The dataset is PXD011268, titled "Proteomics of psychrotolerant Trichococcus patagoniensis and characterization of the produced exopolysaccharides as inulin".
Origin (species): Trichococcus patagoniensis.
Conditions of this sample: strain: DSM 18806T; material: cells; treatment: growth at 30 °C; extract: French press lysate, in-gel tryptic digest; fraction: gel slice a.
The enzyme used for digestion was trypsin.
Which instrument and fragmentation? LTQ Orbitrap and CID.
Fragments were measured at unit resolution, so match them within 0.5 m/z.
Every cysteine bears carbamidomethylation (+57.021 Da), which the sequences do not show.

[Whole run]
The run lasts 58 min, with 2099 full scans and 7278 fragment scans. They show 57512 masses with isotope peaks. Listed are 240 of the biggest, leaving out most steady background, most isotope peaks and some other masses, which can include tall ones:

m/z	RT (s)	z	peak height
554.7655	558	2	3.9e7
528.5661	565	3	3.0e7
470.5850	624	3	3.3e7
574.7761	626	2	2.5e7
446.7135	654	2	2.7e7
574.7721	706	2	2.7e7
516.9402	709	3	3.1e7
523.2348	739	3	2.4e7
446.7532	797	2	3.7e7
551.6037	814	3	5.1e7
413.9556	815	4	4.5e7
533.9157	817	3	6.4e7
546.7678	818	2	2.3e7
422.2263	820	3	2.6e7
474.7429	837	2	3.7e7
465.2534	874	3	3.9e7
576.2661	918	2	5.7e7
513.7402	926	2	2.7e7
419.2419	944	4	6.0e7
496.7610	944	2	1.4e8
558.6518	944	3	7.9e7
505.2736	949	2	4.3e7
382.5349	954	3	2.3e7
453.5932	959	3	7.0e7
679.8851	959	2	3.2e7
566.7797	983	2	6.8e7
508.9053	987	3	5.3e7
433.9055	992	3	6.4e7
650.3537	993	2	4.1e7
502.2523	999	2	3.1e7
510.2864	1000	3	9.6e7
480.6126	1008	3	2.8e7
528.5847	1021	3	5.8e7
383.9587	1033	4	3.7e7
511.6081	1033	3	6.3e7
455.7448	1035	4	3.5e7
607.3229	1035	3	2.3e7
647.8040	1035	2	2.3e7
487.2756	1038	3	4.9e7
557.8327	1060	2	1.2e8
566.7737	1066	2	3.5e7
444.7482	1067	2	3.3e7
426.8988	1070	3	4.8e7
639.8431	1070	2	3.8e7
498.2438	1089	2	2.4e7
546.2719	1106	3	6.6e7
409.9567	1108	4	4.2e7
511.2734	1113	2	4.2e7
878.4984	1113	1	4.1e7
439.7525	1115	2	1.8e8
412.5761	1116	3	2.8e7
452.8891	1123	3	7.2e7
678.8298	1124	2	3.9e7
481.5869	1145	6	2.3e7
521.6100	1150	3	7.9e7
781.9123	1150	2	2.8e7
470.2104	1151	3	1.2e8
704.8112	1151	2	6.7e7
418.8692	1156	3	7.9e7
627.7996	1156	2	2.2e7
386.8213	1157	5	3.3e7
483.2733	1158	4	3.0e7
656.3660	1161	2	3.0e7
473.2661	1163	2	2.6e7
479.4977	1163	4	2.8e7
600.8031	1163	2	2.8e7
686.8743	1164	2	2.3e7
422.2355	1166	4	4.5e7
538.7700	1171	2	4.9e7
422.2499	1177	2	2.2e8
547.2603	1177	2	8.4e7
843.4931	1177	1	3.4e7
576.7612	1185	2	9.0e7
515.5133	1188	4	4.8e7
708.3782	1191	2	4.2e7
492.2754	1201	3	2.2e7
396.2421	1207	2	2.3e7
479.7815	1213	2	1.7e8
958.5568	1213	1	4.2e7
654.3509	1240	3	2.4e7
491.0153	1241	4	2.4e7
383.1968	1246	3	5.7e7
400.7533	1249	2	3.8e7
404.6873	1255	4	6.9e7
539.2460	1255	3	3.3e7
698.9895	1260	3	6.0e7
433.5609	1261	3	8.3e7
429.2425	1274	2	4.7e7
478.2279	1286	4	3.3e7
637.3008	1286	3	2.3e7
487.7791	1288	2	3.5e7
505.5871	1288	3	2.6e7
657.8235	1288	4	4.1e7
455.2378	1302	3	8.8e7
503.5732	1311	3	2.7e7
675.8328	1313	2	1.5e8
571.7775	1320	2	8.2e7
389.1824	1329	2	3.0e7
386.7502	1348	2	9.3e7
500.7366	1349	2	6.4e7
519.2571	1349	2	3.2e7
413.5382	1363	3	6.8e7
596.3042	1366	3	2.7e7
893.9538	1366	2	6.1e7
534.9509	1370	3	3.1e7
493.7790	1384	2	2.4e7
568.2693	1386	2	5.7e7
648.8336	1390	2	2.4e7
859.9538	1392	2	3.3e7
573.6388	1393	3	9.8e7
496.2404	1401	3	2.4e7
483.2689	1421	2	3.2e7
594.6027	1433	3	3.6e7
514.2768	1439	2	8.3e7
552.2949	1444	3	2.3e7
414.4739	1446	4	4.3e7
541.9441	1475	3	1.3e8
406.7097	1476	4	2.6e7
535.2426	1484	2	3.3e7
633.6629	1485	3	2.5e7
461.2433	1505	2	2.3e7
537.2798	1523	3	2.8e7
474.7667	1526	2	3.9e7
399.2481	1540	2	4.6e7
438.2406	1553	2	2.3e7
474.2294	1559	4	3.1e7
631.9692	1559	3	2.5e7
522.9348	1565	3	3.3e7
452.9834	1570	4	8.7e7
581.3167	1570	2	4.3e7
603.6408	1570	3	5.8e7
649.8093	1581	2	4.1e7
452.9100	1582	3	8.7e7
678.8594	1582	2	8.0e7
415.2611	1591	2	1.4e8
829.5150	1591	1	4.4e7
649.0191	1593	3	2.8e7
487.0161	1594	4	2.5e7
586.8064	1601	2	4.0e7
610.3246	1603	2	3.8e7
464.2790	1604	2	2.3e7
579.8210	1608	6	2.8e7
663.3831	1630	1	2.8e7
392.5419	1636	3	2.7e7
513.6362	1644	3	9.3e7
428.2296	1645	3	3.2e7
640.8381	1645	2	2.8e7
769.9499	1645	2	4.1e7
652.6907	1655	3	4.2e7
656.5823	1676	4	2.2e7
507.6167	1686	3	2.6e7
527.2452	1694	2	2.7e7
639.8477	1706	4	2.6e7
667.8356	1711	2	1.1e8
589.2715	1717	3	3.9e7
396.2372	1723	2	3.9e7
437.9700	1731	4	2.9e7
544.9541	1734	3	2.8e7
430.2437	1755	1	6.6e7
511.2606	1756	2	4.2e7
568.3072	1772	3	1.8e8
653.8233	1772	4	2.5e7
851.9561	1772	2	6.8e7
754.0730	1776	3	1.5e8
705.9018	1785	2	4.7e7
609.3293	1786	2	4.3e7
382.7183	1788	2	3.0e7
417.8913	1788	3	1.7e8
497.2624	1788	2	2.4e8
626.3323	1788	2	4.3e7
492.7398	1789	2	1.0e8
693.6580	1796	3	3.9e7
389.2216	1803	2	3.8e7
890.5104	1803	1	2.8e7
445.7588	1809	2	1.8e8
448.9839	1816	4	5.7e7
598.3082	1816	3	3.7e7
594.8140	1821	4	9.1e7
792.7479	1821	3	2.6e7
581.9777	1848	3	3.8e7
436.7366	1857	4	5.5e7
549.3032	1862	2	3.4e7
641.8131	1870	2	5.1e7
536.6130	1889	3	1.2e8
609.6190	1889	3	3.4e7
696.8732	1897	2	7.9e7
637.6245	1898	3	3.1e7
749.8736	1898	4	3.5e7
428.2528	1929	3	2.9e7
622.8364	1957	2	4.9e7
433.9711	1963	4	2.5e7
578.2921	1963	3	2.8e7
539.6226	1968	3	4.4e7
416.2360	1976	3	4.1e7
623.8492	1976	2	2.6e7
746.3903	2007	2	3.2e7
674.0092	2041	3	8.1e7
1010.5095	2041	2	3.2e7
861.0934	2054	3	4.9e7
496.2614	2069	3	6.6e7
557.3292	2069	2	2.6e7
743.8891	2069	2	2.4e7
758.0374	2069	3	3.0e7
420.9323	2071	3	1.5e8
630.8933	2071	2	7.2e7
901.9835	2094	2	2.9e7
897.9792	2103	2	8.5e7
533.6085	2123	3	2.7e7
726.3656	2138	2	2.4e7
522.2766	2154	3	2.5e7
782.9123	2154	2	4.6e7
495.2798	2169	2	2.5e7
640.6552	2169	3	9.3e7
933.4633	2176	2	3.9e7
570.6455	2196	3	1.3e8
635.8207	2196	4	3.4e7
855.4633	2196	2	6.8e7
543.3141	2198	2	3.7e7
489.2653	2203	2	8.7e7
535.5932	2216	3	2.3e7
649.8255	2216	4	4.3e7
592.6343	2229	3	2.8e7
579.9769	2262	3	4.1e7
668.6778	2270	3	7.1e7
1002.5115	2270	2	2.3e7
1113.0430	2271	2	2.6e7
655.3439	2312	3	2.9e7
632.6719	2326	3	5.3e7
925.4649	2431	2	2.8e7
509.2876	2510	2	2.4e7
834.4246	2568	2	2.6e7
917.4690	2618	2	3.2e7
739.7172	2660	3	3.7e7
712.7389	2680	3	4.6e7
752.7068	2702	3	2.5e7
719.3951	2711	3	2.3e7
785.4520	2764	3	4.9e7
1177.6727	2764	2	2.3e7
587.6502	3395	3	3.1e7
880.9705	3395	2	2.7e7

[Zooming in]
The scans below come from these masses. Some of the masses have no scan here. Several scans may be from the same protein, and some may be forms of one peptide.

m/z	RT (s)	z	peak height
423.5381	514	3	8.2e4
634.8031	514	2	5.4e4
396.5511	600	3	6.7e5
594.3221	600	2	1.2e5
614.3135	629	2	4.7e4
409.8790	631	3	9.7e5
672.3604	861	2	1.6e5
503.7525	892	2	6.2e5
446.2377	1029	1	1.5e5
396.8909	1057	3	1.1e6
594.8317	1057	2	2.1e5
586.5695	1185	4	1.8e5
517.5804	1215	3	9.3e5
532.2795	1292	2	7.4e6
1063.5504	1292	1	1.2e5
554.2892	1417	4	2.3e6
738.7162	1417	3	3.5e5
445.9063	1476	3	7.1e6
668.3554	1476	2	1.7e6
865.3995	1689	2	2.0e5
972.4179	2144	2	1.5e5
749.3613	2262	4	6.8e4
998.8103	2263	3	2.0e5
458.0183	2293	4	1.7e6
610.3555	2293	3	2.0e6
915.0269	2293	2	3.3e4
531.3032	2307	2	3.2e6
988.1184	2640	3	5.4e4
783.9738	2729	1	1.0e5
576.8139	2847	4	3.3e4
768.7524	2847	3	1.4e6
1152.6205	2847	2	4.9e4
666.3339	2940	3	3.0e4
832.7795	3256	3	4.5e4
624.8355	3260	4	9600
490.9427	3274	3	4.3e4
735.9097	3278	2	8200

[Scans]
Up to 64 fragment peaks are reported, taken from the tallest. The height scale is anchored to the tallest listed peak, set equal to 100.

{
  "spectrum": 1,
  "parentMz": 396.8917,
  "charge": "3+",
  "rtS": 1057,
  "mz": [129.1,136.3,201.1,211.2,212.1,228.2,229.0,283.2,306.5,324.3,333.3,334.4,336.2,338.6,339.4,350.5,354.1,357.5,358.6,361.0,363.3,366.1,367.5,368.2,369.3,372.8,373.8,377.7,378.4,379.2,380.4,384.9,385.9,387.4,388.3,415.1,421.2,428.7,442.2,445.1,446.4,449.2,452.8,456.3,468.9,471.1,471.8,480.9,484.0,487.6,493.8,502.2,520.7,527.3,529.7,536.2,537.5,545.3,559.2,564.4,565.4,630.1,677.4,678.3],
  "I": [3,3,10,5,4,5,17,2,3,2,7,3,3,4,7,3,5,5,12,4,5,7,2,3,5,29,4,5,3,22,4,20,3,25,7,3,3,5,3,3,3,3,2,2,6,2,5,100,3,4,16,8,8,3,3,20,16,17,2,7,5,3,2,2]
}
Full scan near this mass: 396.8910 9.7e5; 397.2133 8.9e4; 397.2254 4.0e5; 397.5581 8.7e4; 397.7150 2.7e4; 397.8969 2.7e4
Proposed peptide: VETDGKLLTGR
Estimated confidence: 99%
Source protein: Glutamate synthase (NADH) large subunit (C8U37_10539, A0A2T5IMV9)
Annotated peaks:
333.3	y3
446.4	y4
480.9	y9 2+
545.3	y10 2+
229.0	b2
445.1	b4
502.2	b5
536.2	y10-H2O 2+
201.1	a2

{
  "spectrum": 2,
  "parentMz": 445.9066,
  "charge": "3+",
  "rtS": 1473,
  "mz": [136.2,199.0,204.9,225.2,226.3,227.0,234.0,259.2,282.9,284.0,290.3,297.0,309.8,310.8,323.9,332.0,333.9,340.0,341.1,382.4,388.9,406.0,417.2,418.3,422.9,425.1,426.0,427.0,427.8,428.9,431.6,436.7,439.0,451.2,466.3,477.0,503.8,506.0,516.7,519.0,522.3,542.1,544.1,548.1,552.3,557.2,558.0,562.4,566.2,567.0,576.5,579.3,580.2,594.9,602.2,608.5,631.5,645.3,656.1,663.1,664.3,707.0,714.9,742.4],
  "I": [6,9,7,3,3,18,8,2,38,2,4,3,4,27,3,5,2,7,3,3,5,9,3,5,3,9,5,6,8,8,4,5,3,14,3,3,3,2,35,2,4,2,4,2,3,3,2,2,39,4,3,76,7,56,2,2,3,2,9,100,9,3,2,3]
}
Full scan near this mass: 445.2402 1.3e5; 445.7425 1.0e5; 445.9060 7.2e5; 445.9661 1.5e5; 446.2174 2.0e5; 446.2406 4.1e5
Proposed peptide: FGVTSHYLVNAK
Estimated confidence: 99%
Source protein: Glutamate synthase (NADH) large subunit (C8U37_10539, A0A2T5IMV9)
Annotated peaks:
516.7	y9 2+
566.2	y10 2+
594.9	y11 2+
136.2	Y immonium

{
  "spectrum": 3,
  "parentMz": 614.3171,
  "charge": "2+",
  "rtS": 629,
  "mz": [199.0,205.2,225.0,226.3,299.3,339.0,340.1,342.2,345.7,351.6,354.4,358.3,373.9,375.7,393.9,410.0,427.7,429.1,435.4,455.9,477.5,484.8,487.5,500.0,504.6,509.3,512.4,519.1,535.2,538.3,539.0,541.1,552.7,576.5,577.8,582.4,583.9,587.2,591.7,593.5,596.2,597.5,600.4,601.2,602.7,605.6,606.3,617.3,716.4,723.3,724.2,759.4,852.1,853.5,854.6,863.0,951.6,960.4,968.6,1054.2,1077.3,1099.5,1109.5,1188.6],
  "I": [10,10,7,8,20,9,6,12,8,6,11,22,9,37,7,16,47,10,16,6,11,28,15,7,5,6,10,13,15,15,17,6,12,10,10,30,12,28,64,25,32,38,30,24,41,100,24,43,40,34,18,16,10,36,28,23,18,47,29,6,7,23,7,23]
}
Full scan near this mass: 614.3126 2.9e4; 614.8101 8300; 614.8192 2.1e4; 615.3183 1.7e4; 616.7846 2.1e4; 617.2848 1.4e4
Proposed peptide: KMDHVLQSNR
Estimated confidence: 99%
Source protein: Septation ring formation regulator EzrA (ezrA, A0A2T5IR57)
Annotated peaks:
617.3	y5
716.4	y6
853.5	y7
427.7	y7 2+
484.8	y8 2+
1099.5	y9
605.6	p-H2O 2+

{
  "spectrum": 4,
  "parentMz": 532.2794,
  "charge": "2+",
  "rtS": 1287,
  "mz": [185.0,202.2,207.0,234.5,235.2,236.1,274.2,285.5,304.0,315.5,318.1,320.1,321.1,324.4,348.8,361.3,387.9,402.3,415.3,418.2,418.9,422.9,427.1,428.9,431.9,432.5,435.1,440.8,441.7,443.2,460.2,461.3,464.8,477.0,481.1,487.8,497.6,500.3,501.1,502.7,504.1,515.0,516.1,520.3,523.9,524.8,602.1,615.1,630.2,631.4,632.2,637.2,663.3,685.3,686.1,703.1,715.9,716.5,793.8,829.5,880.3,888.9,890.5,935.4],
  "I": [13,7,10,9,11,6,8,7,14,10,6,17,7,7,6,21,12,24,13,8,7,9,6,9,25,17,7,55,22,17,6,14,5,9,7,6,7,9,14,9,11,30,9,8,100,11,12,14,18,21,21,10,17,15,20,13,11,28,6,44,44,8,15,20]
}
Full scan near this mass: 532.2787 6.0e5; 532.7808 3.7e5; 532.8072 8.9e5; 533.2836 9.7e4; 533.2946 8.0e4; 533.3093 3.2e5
Proposed peptide: AYINGIAGER
Estimated confidence: 99%
Source protein: Glutamate synthase (NADH) large subunit (C8U37_10539, A0A2T5IMV9)
Annotated peaks:
304.0	y2
361.3	y3
432.5	y4
716.5	y7
829.5	y8
235.2	b2
685.3	b7-H2O
415.3	y8 2+ or y4-NH3

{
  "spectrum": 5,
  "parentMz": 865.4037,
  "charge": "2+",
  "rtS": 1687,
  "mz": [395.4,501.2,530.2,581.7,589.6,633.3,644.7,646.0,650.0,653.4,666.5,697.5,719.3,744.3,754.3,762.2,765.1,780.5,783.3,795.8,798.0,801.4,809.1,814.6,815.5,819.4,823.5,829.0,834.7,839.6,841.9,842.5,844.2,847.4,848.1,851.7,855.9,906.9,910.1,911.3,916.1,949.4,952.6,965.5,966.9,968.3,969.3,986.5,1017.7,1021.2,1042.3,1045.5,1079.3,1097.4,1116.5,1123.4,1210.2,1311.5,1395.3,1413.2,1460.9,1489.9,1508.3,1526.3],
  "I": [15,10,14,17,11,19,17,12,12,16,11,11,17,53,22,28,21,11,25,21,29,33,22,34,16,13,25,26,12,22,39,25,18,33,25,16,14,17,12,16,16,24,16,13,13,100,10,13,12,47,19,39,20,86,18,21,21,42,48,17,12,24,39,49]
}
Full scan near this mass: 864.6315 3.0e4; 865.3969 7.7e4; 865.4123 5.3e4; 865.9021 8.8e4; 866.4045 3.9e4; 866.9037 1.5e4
Proposed peptide: GM(ox)TLTLEGDSNDYIGK
Estimated confidence: 99%
Source protein: Glutamate synthase (NADH) large subunit (C8U37_10539, A0A2T5IMV9)
Annotated peaks:
911.3	y8
968.3	y9
1097.4	y10
1210.2	y11
1311.5	y12
633.3	b6
762.2	b7
819.4	b8
1021.2	b10
1526.3	b14
1079.3	y10-H2O
744.3	b7-H2O
801.4	b8-H2O
969.3	y9 13C

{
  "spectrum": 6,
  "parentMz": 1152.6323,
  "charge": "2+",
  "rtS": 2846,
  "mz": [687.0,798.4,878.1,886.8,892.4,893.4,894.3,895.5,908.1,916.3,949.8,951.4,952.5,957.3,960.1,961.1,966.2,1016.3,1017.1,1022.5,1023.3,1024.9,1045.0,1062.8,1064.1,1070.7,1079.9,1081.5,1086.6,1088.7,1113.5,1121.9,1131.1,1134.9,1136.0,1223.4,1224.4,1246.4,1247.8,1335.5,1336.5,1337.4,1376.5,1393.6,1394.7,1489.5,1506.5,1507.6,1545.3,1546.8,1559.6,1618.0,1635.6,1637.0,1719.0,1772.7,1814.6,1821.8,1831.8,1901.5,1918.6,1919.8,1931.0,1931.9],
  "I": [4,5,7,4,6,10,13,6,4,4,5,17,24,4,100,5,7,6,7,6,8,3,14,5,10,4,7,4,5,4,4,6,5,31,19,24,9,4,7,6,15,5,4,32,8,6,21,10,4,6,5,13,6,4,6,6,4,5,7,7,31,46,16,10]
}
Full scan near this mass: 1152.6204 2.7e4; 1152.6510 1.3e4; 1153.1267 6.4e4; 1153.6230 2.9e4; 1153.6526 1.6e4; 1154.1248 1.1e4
Proposed peptide: NTGLPWELGLAEAHQTLVLNK
Estimated confidence: 99%
Source protein: Glutamate synthase (NADH) large subunit (C8U37_10539, A0A2T5IMV9)
Annotated peaks:
952.5	y8
1023.3	y9
1223.4	y11
1336.5	y12
1393.6	y13
1506.5	y14
1635.6	y15
1821.8	y16
1918.6	y17
960.1	y17 2+
1045.0	y19 2+
1081.5	b10
1831.8	b17
1931.0	b18
1376.5	y13-NH3
893.4	b8-H2O
894.3	b8-NH3
951.4	b9-NH3
1335.5	b13-NH3
1814.6	b17-NH3
1224.4	y11 13C
1337.4	y12 13C
1394.7	y13 13C
1507.6	y14 13C
1931.9	b18 13C

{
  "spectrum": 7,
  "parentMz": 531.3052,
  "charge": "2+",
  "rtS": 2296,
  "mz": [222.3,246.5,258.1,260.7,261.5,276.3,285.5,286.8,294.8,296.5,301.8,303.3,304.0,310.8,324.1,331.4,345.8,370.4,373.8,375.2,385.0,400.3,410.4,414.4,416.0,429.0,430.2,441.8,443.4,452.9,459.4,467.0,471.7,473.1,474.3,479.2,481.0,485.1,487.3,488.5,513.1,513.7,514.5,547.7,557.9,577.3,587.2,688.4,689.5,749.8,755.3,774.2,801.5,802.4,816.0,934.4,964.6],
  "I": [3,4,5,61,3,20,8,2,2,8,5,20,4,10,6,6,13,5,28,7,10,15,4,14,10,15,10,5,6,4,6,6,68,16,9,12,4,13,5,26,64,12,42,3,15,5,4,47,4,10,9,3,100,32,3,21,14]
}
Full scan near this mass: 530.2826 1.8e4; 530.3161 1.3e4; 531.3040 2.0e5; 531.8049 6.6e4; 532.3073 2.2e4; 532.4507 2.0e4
Proposed peptide: PYITDILAR
Estimated confidence: 90%
Source protein: Enolase (eno, A0A2T5IN80)
Annotated peaks:
688.4	y6
801.5	y7
964.6	y8
689.5	y6 13C
802.4	y7 13C

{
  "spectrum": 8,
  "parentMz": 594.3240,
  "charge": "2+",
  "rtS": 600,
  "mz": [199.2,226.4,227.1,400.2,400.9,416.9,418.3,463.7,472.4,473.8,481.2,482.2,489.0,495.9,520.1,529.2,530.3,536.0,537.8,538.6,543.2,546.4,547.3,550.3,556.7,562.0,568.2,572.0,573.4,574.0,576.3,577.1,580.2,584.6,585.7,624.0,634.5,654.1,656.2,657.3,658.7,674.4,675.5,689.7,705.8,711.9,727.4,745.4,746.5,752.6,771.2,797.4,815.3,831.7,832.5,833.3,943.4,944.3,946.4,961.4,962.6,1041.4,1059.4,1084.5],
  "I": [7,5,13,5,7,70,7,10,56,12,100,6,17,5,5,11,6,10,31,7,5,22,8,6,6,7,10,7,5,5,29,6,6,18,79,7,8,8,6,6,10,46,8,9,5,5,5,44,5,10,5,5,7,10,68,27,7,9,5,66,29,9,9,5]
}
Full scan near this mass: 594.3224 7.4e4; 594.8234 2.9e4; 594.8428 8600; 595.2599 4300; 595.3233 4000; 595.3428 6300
Proposed peptide: LLESAQENRK
Estimated confidence: 99%
Source protein: Septation ring formation regulator EzrA (ezrA, A0A2T5IR57)
Annotated peaks:
546.4	y4
674.4	y5
745.4	y6
832.5	y7
416.9	y7 2+
961.4	y8
481.2	y8 2+
537.8	y9 2+
227.1	b2
771.2	b7
1041.4	b9
400.2	y3-NH3
656.2	y5-H2O
727.4	y6-H2O
815.3	y7-NH3
943.4	y8-H2O
472.4	y8-H2O 2+
199.2	a2
585.7	p-H2O 2+
547.3	y4 13C
675.5	y5 13C
746.5	y6 13C
833.3	y7 13C
962.6	y8 13C

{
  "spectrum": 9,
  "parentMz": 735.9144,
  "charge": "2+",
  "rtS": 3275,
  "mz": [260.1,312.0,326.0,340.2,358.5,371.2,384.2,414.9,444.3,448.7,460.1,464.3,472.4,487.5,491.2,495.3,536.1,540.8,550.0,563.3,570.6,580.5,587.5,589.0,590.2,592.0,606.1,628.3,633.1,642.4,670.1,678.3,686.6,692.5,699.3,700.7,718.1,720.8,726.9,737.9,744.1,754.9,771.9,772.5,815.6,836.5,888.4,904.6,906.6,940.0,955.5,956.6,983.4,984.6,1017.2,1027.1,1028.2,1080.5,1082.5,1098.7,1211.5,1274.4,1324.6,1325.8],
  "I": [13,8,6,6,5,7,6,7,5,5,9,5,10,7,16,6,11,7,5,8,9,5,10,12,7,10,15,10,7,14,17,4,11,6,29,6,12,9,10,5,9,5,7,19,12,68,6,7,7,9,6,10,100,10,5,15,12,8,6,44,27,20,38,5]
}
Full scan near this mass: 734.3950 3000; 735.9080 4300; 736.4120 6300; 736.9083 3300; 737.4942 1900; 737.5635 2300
Proposed peptide: MGAEVFHALAAILK
Estimated confidence: 99%
Source protein: Enolase (eno, A0A2T5IN80)
Annotated peaks:
444.3	y4
628.3	y6
699.3	y7
836.5	y8
983.4	y9
1082.5	y10
956.6	b9
1098.7	b11
1324.6	b13
1080.5	b11-H2O
460.1	a5
260.1	y2 or b3
606.1	y11 2+ or b12 2+
1211.5	b12 or y11
726.9	p-H2O 2+

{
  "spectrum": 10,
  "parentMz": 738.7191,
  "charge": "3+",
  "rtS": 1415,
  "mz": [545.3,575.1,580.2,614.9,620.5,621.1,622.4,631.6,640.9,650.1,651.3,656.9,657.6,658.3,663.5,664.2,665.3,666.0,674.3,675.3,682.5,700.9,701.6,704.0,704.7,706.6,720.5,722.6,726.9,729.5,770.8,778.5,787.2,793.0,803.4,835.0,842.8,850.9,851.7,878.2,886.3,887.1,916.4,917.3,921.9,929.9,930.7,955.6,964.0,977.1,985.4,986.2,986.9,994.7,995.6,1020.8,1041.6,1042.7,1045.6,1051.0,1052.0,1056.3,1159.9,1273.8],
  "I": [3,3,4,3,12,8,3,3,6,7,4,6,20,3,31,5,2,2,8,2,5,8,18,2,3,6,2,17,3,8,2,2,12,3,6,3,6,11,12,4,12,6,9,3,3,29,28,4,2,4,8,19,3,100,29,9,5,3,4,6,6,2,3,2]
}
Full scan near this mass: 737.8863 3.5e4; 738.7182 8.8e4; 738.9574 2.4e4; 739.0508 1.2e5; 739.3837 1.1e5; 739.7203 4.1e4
Compared with scan 8, the neutral mass is about 1026.50 Da heavier. Recurring here: that scan's b9. Shifted by that mass, divided by the ion's charge: that scan's y7 2+ to 929.9 (y15 2+ here), y8 2+ to 994.7 (y16 2+ here), y9 2+ to 1051.0 (y17 2+ here).
Proposed peptide: LLESAQENRKELEEIQER
Estimated confidence: 99%
Source protein: Septation ring formation regulator EzrA (ezrA, A0A2T5IR57)
Annotated peaks:
545.3	y4
674.3	y5
803.4	y6
916.4	y7
1045.6	y8
722.6	y11 2+
787.2	y12 2+
850.9	y13 2+
886.3	y14 2+
929.9	y15 2+
620.5	y15 3+
994.7	y16 2+
663.5	y16 3+
1051.0	y17 2+
1041.6	b9
1020.8	b17 2+
675.3	y5 13C
917.3	y7 13C
1042.7	b9 13C

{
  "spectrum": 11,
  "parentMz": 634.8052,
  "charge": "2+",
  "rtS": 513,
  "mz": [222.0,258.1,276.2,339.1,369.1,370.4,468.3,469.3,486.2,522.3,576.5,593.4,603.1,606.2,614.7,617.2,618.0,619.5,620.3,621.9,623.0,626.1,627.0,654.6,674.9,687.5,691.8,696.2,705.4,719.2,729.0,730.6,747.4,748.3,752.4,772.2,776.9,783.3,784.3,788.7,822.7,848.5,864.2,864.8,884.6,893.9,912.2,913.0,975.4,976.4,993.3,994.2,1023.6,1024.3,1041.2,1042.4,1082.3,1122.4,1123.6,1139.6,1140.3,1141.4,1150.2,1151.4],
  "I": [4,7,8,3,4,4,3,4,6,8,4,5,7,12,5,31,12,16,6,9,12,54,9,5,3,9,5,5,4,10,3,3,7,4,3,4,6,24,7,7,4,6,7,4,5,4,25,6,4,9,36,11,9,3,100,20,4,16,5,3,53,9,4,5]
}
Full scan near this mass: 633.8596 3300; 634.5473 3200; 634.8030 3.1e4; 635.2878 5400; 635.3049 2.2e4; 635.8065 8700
Proposed peptide: KVEESYQEEK
Estimated confidence: 99%
Source protein: Septation ring formation regulator EzrA (ezrA, A0A2T5IR57)
Annotated peaks:
276.2	y2
696.2	y5
783.3	y6
912.2	y7
1041.2	y8
1140.3	y9
486.2	b4
864.2	b7
993.3	b8
1122.4	b9
1024.3	y8-NH3
339.1	b3-H2O
719.2	b6-NH3
975.4	b8-H2O
626.1	p-H2O 2+
784.3	y6 13C
913.0	y7 13C
994.2	b8 13C
1042.4	y8 13C
1123.6	b9 13C
1141.4	y9 13C

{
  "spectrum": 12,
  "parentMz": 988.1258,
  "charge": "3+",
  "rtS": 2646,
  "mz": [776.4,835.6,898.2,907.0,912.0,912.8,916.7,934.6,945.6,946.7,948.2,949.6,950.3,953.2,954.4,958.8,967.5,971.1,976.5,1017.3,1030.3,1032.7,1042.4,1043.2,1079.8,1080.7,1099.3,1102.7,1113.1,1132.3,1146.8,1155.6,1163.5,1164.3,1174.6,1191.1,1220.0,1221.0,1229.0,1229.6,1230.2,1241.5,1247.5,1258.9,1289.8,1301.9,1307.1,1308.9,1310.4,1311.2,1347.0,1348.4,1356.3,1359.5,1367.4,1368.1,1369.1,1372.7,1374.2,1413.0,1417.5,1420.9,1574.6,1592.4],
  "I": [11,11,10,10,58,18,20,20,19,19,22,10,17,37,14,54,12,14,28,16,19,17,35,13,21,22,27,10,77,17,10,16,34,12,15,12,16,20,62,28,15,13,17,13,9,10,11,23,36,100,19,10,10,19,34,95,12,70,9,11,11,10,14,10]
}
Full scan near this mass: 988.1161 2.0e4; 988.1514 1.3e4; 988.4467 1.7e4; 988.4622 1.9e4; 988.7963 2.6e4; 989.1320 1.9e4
Proposed peptide: NLNYMELDFTKFNSLTNEGDHMEAK selected as M+1
Estimated confidence: 70%
Could also be: NLNYMELDFTKFNSLTN(deam)EGDHMEAK (10%)
Source protein: Septation ring formation regulator EzrA (ezrA, A0A2T5IR57), if the peptide is right
Annotated peaks, taking the likeliest candidate:
1030.3	y9
1042.4	y18 2+
1099.3	y19 2+
1163.5	y20 2+
1229.0	y21 2+
1310.4	y22 2+
1367.4	y23 2+
1241.5	b10
1372.7	b23 2+

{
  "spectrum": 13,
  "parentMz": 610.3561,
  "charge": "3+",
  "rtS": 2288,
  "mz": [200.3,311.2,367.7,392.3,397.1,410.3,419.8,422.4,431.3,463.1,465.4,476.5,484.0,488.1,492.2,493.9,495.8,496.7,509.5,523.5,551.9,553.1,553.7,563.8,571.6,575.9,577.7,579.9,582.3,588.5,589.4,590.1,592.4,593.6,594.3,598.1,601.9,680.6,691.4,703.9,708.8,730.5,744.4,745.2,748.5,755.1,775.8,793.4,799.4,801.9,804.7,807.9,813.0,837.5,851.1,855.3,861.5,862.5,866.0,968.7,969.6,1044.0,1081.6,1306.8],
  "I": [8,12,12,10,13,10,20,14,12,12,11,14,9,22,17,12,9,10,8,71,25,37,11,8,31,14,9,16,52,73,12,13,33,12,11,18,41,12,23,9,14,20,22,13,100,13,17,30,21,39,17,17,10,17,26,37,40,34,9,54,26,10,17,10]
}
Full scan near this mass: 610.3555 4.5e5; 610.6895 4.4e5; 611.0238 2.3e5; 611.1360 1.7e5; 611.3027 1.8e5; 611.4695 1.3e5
Proposed peptide: NIDRVVGTIIGSEISKK
Estimated confidence: 90%
Source protein: Glutamate synthase (NADH) large subunit (C8U37_10539, A0A2T5IMV9)
Annotated peaks:
691.4	y6
748.5	y7
861.5	y8
431.3	y8 2+
488.1	y9 2+
744.4	y14 2+
496.7	y14 3+
801.9	y15 2+
855.3	b8
968.7	b9
1081.6	b10
730.5	y7-H2O
200.3	a2
969.6	b9 13C

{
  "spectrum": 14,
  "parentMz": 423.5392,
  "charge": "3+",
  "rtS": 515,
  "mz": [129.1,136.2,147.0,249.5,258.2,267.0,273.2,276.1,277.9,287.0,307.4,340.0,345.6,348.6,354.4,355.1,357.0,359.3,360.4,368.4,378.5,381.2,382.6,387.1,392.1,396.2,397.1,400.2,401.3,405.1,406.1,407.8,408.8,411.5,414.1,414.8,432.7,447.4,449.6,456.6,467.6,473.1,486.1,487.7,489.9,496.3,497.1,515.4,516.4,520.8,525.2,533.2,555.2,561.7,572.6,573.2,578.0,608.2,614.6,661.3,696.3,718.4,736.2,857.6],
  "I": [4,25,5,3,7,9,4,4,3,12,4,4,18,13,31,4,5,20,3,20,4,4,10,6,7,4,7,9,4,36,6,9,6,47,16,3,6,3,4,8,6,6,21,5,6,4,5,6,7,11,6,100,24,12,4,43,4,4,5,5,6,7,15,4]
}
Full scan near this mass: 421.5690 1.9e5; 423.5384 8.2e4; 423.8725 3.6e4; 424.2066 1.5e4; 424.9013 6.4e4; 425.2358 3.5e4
Same neutral mass as scan 11, in a different charge state and at about the same time. The peaks in common include scan 11's b4, y2 and y5.
Proposed peptide: KVEESYQEEK
Estimated confidence: 99%
Source protein: Septation ring formation regulator EzrA (ezrA, A0A2T5IR57)
Annotated peaks:
147.0	y1
276.1	y2
405.1	y3
533.2	y4
267.0	y4 2+
696.3	y5
348.6	y5 2+
392.1	y6 2+
456.6	y7 2+
357.0	b3
486.1	b4
573.2	b5
287.0	b5 2+
736.2	b6
368.4	b6 2+
432.7	b7 2+
497.1	b8 2+
387.1	y3-H2O
555.2	b5-H2O
561.7	b9 2+ or y9-H2O 2+
406.1	y3 13C

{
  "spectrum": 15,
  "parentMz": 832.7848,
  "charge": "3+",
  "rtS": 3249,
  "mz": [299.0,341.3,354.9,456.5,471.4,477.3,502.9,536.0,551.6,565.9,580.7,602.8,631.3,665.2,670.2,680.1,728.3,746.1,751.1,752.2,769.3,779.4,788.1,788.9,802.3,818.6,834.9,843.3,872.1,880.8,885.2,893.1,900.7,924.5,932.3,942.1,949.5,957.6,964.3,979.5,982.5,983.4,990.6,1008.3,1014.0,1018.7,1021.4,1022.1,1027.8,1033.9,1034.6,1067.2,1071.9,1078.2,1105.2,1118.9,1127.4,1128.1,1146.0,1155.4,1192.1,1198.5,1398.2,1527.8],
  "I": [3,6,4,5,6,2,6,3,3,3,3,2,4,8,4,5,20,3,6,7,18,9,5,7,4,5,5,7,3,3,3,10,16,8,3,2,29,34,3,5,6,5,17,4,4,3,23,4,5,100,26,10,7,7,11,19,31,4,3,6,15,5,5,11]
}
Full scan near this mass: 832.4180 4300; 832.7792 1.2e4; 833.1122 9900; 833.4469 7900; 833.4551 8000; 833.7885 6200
Proposed peptide: IEQDLLVMEEVVEKIPQLNEK
Estimated confidence: 99%
Source protein: Septation ring formation regulator EzrA (ezrA, A0A2T5IR57)
Annotated peaks:
631.3	y5
728.3	y6
893.1	y15 2+
949.5	y16 2+
1127.4	y19 2+
1192.1	y20 2+
1527.8	b13
885.2	b15 2+
1118.9	y19-H2O 2+
769.3	y13-H2O 2+ or y13-NH3 2+
924.5	b8-H2O or b16-H2O 2+

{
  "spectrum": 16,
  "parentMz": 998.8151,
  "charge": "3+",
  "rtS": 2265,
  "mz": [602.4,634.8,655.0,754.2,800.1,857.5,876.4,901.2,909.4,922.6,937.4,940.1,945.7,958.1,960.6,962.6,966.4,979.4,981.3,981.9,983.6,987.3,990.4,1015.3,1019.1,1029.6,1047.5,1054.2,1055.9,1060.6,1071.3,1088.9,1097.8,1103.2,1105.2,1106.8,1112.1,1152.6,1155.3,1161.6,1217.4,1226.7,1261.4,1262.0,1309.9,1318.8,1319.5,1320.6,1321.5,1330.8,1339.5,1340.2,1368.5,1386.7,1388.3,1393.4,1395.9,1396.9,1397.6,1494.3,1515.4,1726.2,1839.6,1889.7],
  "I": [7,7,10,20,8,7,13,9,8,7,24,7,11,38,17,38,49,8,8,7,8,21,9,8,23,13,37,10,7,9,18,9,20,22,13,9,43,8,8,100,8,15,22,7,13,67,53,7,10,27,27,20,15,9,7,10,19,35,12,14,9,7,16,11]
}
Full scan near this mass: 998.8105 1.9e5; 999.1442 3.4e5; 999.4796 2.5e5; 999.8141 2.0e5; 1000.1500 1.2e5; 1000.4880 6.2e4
Proposed peptide: NSGVDTVVEGIGDHGCEYM(ox)TGGTVLIIGK
Estimated confidence: 99%
Source protein: Glutamate synthase (NADH) large subunit (C8U37_10539, A0A2T5IMV9)
Annotated peaks:
800.1	y8
857.5	y9
1105.2	y11
634.8	y12 2+
1397.6	y13
876.4	y16 2+
962.6	y18 2+
1047.5	y20 2+
1112.1	y21 2+
1161.6	y22 2+
1261.4	y24 2+
1318.8	y25 2+
1368.5	y26 2+
1396.9	y27 2+
960.6	y28 3+
901.2	b9
1071.3	b11
1889.7	b18
945.7	b18 2+
1097.8	b21 2+
1226.7	b24 2+
1339.5	b26 2+
1395.9	b27 2+
1309.9	y25-H2O 2+
655.0	b7-H2O
754.2	b8-H2O
940.1	b10-H2O
1054.2	b11-NH3
1088.9	b21-H2O 2+
1217.4	b24-H2O 2+
958.1	b10 or y10
1019.1	y19 2+ or b19 2+
1330.8	b26-NH3 2+ or b26-H2O 2+

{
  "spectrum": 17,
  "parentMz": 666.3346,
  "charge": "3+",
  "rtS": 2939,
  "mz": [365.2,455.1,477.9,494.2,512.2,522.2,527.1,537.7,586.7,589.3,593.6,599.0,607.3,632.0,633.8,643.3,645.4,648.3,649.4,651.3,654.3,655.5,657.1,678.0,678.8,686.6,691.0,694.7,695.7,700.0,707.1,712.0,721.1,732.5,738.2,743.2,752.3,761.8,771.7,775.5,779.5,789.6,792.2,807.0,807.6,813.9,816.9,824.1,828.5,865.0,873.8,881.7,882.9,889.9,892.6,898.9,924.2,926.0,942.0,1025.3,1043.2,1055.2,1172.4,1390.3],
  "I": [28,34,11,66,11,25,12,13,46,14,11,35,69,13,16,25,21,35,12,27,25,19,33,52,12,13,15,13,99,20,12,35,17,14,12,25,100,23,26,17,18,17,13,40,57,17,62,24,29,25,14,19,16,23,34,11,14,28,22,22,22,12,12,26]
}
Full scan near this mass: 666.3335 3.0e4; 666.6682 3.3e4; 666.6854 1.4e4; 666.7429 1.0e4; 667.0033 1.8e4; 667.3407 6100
Proposed peptide: VNQIGSLTETFEAIEM(ox)AK
Estimated confidence: 99%
Source protein: Enolase (eno, A0A2T5IN80)
Annotated peaks:
365.2	y3
494.2	y4
607.3	y5
678.0	y6
807.0	y7
1055.2	y9
643.3	y11 2+
700.0	y12 2+
771.7	y14 2+
828.5	y15 2+
892.6	y16 2+
455.1	b4
512.2	b5
599.0	b6
712.0	b7
1043.2	b10
522.2	b10 2+
1390.3	b13
695.7	b13 2+
752.3	b14 2+
816.9	b15 2+
926.0	b17 2+
1025.3	b10-H2O
1172.4	b11-H2O
586.7	b11-H2O 2+
651.3	b12-H2O 2+
686.6	b13-H2O 2+
743.2	y13 2+ or b14-H2O 2+

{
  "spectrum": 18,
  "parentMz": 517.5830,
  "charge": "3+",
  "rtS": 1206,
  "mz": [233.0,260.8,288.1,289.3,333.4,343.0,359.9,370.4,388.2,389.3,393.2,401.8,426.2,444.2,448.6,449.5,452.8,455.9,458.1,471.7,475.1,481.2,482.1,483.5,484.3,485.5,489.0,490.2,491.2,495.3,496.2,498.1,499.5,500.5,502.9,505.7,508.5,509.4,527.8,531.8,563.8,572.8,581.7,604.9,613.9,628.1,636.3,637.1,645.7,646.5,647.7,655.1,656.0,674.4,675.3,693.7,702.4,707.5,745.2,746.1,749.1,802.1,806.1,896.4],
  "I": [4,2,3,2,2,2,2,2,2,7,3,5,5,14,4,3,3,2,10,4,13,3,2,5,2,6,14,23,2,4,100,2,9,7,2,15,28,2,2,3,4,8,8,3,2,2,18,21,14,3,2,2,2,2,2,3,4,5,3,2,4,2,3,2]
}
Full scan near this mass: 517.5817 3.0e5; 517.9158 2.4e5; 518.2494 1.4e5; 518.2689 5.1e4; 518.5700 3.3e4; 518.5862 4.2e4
Proposed peptide: M(ox)LQEHM(ox)IFTGSPK
Estimated confidence: 99%
Source protein: Glutamate synthase (NADH) large subunit (C8U37_10539, A0A2T5IMV9)
Annotated peaks:
388.2	y4
489.0	y5
636.3	y6
896.4	y8
581.7	y10 2+
655.1	b5
458.1	b7 2+
572.8	y10-H2O 2+
233.0	a2
490.2	a4

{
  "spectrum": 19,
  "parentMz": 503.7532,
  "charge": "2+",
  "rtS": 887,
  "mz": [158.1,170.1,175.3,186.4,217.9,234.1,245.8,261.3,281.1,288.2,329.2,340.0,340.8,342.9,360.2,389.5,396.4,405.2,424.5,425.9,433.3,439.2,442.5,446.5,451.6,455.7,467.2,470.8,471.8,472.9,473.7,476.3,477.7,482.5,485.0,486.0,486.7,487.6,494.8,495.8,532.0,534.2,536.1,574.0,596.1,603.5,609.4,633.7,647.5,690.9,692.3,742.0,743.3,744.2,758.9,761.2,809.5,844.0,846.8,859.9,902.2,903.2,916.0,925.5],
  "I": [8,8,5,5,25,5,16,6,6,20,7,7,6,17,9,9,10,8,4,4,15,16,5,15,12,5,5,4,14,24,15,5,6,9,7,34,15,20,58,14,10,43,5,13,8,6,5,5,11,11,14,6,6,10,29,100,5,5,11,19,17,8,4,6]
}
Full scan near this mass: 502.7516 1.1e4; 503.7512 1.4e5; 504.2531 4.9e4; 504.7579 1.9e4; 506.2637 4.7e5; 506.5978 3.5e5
Proposed peptide: NMNLTGQTK
Estimated confidence: 99%
Source protein: Septation ring formation regulator EzrA (ezrA, A0A2T5IR57)
Annotated peaks:
534.2	y5
761.2	y7
446.5	y8 2+
245.8	b2
472.9	b4
574.0	b5
743.3	y7-H2O
744.2	y7-NH3
342.9	b3-NH3
742.0	b7-NH3
217.9	a2
494.8	p-H2O 2+

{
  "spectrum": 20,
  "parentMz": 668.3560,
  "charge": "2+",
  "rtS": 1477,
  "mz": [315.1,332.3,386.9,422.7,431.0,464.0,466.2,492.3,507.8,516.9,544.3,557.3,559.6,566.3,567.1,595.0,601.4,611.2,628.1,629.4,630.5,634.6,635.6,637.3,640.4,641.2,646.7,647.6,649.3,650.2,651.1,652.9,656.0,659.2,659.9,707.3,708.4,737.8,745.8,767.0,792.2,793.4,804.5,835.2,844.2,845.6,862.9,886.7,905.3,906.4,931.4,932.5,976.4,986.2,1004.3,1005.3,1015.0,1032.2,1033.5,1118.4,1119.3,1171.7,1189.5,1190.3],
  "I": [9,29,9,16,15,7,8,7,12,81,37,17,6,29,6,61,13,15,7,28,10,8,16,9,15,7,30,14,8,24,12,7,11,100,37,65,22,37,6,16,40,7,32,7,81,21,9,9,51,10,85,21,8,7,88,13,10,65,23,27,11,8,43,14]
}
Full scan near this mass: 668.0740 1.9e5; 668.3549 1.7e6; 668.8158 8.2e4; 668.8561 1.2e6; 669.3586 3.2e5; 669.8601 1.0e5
Same neutral mass as scan 2, in a different charge state and at about the same time. Recurring here: that scan's y9 2+, y10 2+ and y11 2+.
Proposed peptide: FGVTSHYLVNAK
Estimated confidence: 99%
Source protein: Glutamate synthase (NADH) large subunit (C8U37_10539, A0A2T5IMV9)
Annotated peaks:
332.3	y3
431.0	y4
544.3	y5
707.3	y6
844.2	y7
422.7	y7 2+
931.4	y8
466.2	y8 2+
1032.2	y9
516.9	y9 2+
566.3	y10 2+
595.0	y11 2+
492.3	b5
792.2	b7
905.3	b8
1004.3	b9
1118.4	b10
559.6	b10 2+
1189.5	b11
611.2	b6-H2O
986.2	b9-H2O
464.0	a5
315.1	y3-NH3 or b6 2+
659.2	p-H2O 2+
708.4	y6 13C
793.4	b7 13C
906.4	b8 13C
932.5	y8 13C
1005.3	b9 13C
1119.3	b10 13C
1190.3	b11 13C

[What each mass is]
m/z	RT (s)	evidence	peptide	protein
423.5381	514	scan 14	KVEESYQEEK	ezrA
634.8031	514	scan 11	KVEESYQEEK	ezrA
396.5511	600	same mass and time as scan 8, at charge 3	LLESAQENRK	ezrA
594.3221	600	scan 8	LLESAQENRK	ezrA
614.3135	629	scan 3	KMDHVLQSNR	ezrA
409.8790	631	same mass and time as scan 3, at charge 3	KMDHVLQSNR	ezrA
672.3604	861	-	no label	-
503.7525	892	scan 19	NMNLTGQTK	ezrA
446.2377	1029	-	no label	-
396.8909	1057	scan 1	VETDGKLLTGR	Glutamate synthase (NADH) large subunit (A0A2T5IMV9)
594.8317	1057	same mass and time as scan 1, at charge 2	VETDGKLLTGR	Glutamate synthase (NADH) large subunit (A0A2T5IMV9)
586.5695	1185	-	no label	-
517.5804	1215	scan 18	M(ox)LQEHM(ox)IFTGSPK	Glutamate synthase (NADH) large subunit (A0A2T5IMV9)
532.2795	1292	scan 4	AYINGIAGER	Glutamate synthase (NADH) large subunit (A0A2T5IMV9)
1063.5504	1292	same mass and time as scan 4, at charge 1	AYINGIAGER	Glutamate synthase (NADH) large subunit (A0A2T5IMV9)
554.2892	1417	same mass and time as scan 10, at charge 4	LLESAQENRKELEEIQER	ezrA
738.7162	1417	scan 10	LLESAQENRKELEEIQER	ezrA
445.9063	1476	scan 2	FGVTSHYLVNAK	Glutamate synthase (NADH) large subunit (A0A2T5IMV9)
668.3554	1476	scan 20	FGVTSHYLVNAK	Glutamate synthase (NADH) large subunit (A0A2T5IMV9)
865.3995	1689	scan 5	GM(ox)TLTLEGDSNDYIGK	Glutamate synthase (NADH) large subunit (A0A2T5IMV9)
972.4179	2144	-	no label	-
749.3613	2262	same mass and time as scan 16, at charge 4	NSGVDTVVEGIGDHGCEYM(ox)TGGTVLIIGK	Glutamate synthase (NADH) large subunit (A0A2T5IMV9)
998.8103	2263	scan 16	NSGVDTVVEGIGDHGCEYM(ox)TGGTVLIIGK	Glutamate synthase (NADH) large subunit (A0A2T5IMV9)
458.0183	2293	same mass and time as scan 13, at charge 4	NIDRVVGTIIGSEISKK	Glutamate synthase (NADH) large subunit (A0A2T5IMV9)
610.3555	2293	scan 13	NIDRVVGTIIGSEISKK	Glutamate synthase (NADH) large subunit (A0A2T5IMV9)
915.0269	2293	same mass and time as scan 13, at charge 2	NIDRVVGTIIGSEISKK	Glutamate synthase (NADH) large subunit (A0A2T5IMV9)
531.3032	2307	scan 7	PYITDILAR	eno
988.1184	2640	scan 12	NLNYMELDFTKFNSLTNEGDHMEAK selected as M+1 (uncertain)	ezrA, if the peptide is right
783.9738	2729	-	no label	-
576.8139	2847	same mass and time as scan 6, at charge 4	NTGLPWELGLAEAHQTLVLNK	Glutamate synthase (NADH) large subunit (A0A2T5IMV9)
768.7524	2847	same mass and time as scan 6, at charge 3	NTGLPWELGLAEAHQTLVLNK	Glutamate synthase (NADH) large subunit (A0A2T5IMV9)
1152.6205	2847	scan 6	NTGLPWELGLAEAHQTLVLNK	Glutamate synthase (NADH) large subunit (A0A2T5IMV9)
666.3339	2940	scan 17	VNQIGSLTETFEAIEM(ox)AK	eno
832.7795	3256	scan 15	IEQDLLVMEEVVEKIPQLNEK	ezrA
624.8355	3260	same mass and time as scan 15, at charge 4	IEQDLLVMEEVVEKIPQLNEK	ezrA
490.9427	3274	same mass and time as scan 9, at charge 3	MGAEVFHALAAILK	eno
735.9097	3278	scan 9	MGAEVFHALAAILK	eno

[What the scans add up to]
- Scans 1, 2, 4, 5, 6, 13, 16, 18 and 20: 8 peptides of Glutamate synthase (NADH) large subunit (C8U37_10539, A0A2T5IMV9). These scans cover residues 943-954, 1068-1088, 1095-1105, 1268-1284, 1314-1329, 1367-1376, 1381-1409 and 1455-1467 of its 1525 residues.
- Scans 3, 8, 10, 11, 14, 15 and 19: 6 peptides of Septation ring formation regulator EzrA (ezrA, A0A2T5IR57). These scans cover residues 56-64, 132-149, 204-224, 319-328 and 558-567 of its 572 residues. Scan 12 may belong here too.
- Scans 7, 9 and 17: 3 peptides of Enolase (eno, A0A2T5IN80). These scans cover residues 2-10, 181-194 and 341-358 of its 432 residues.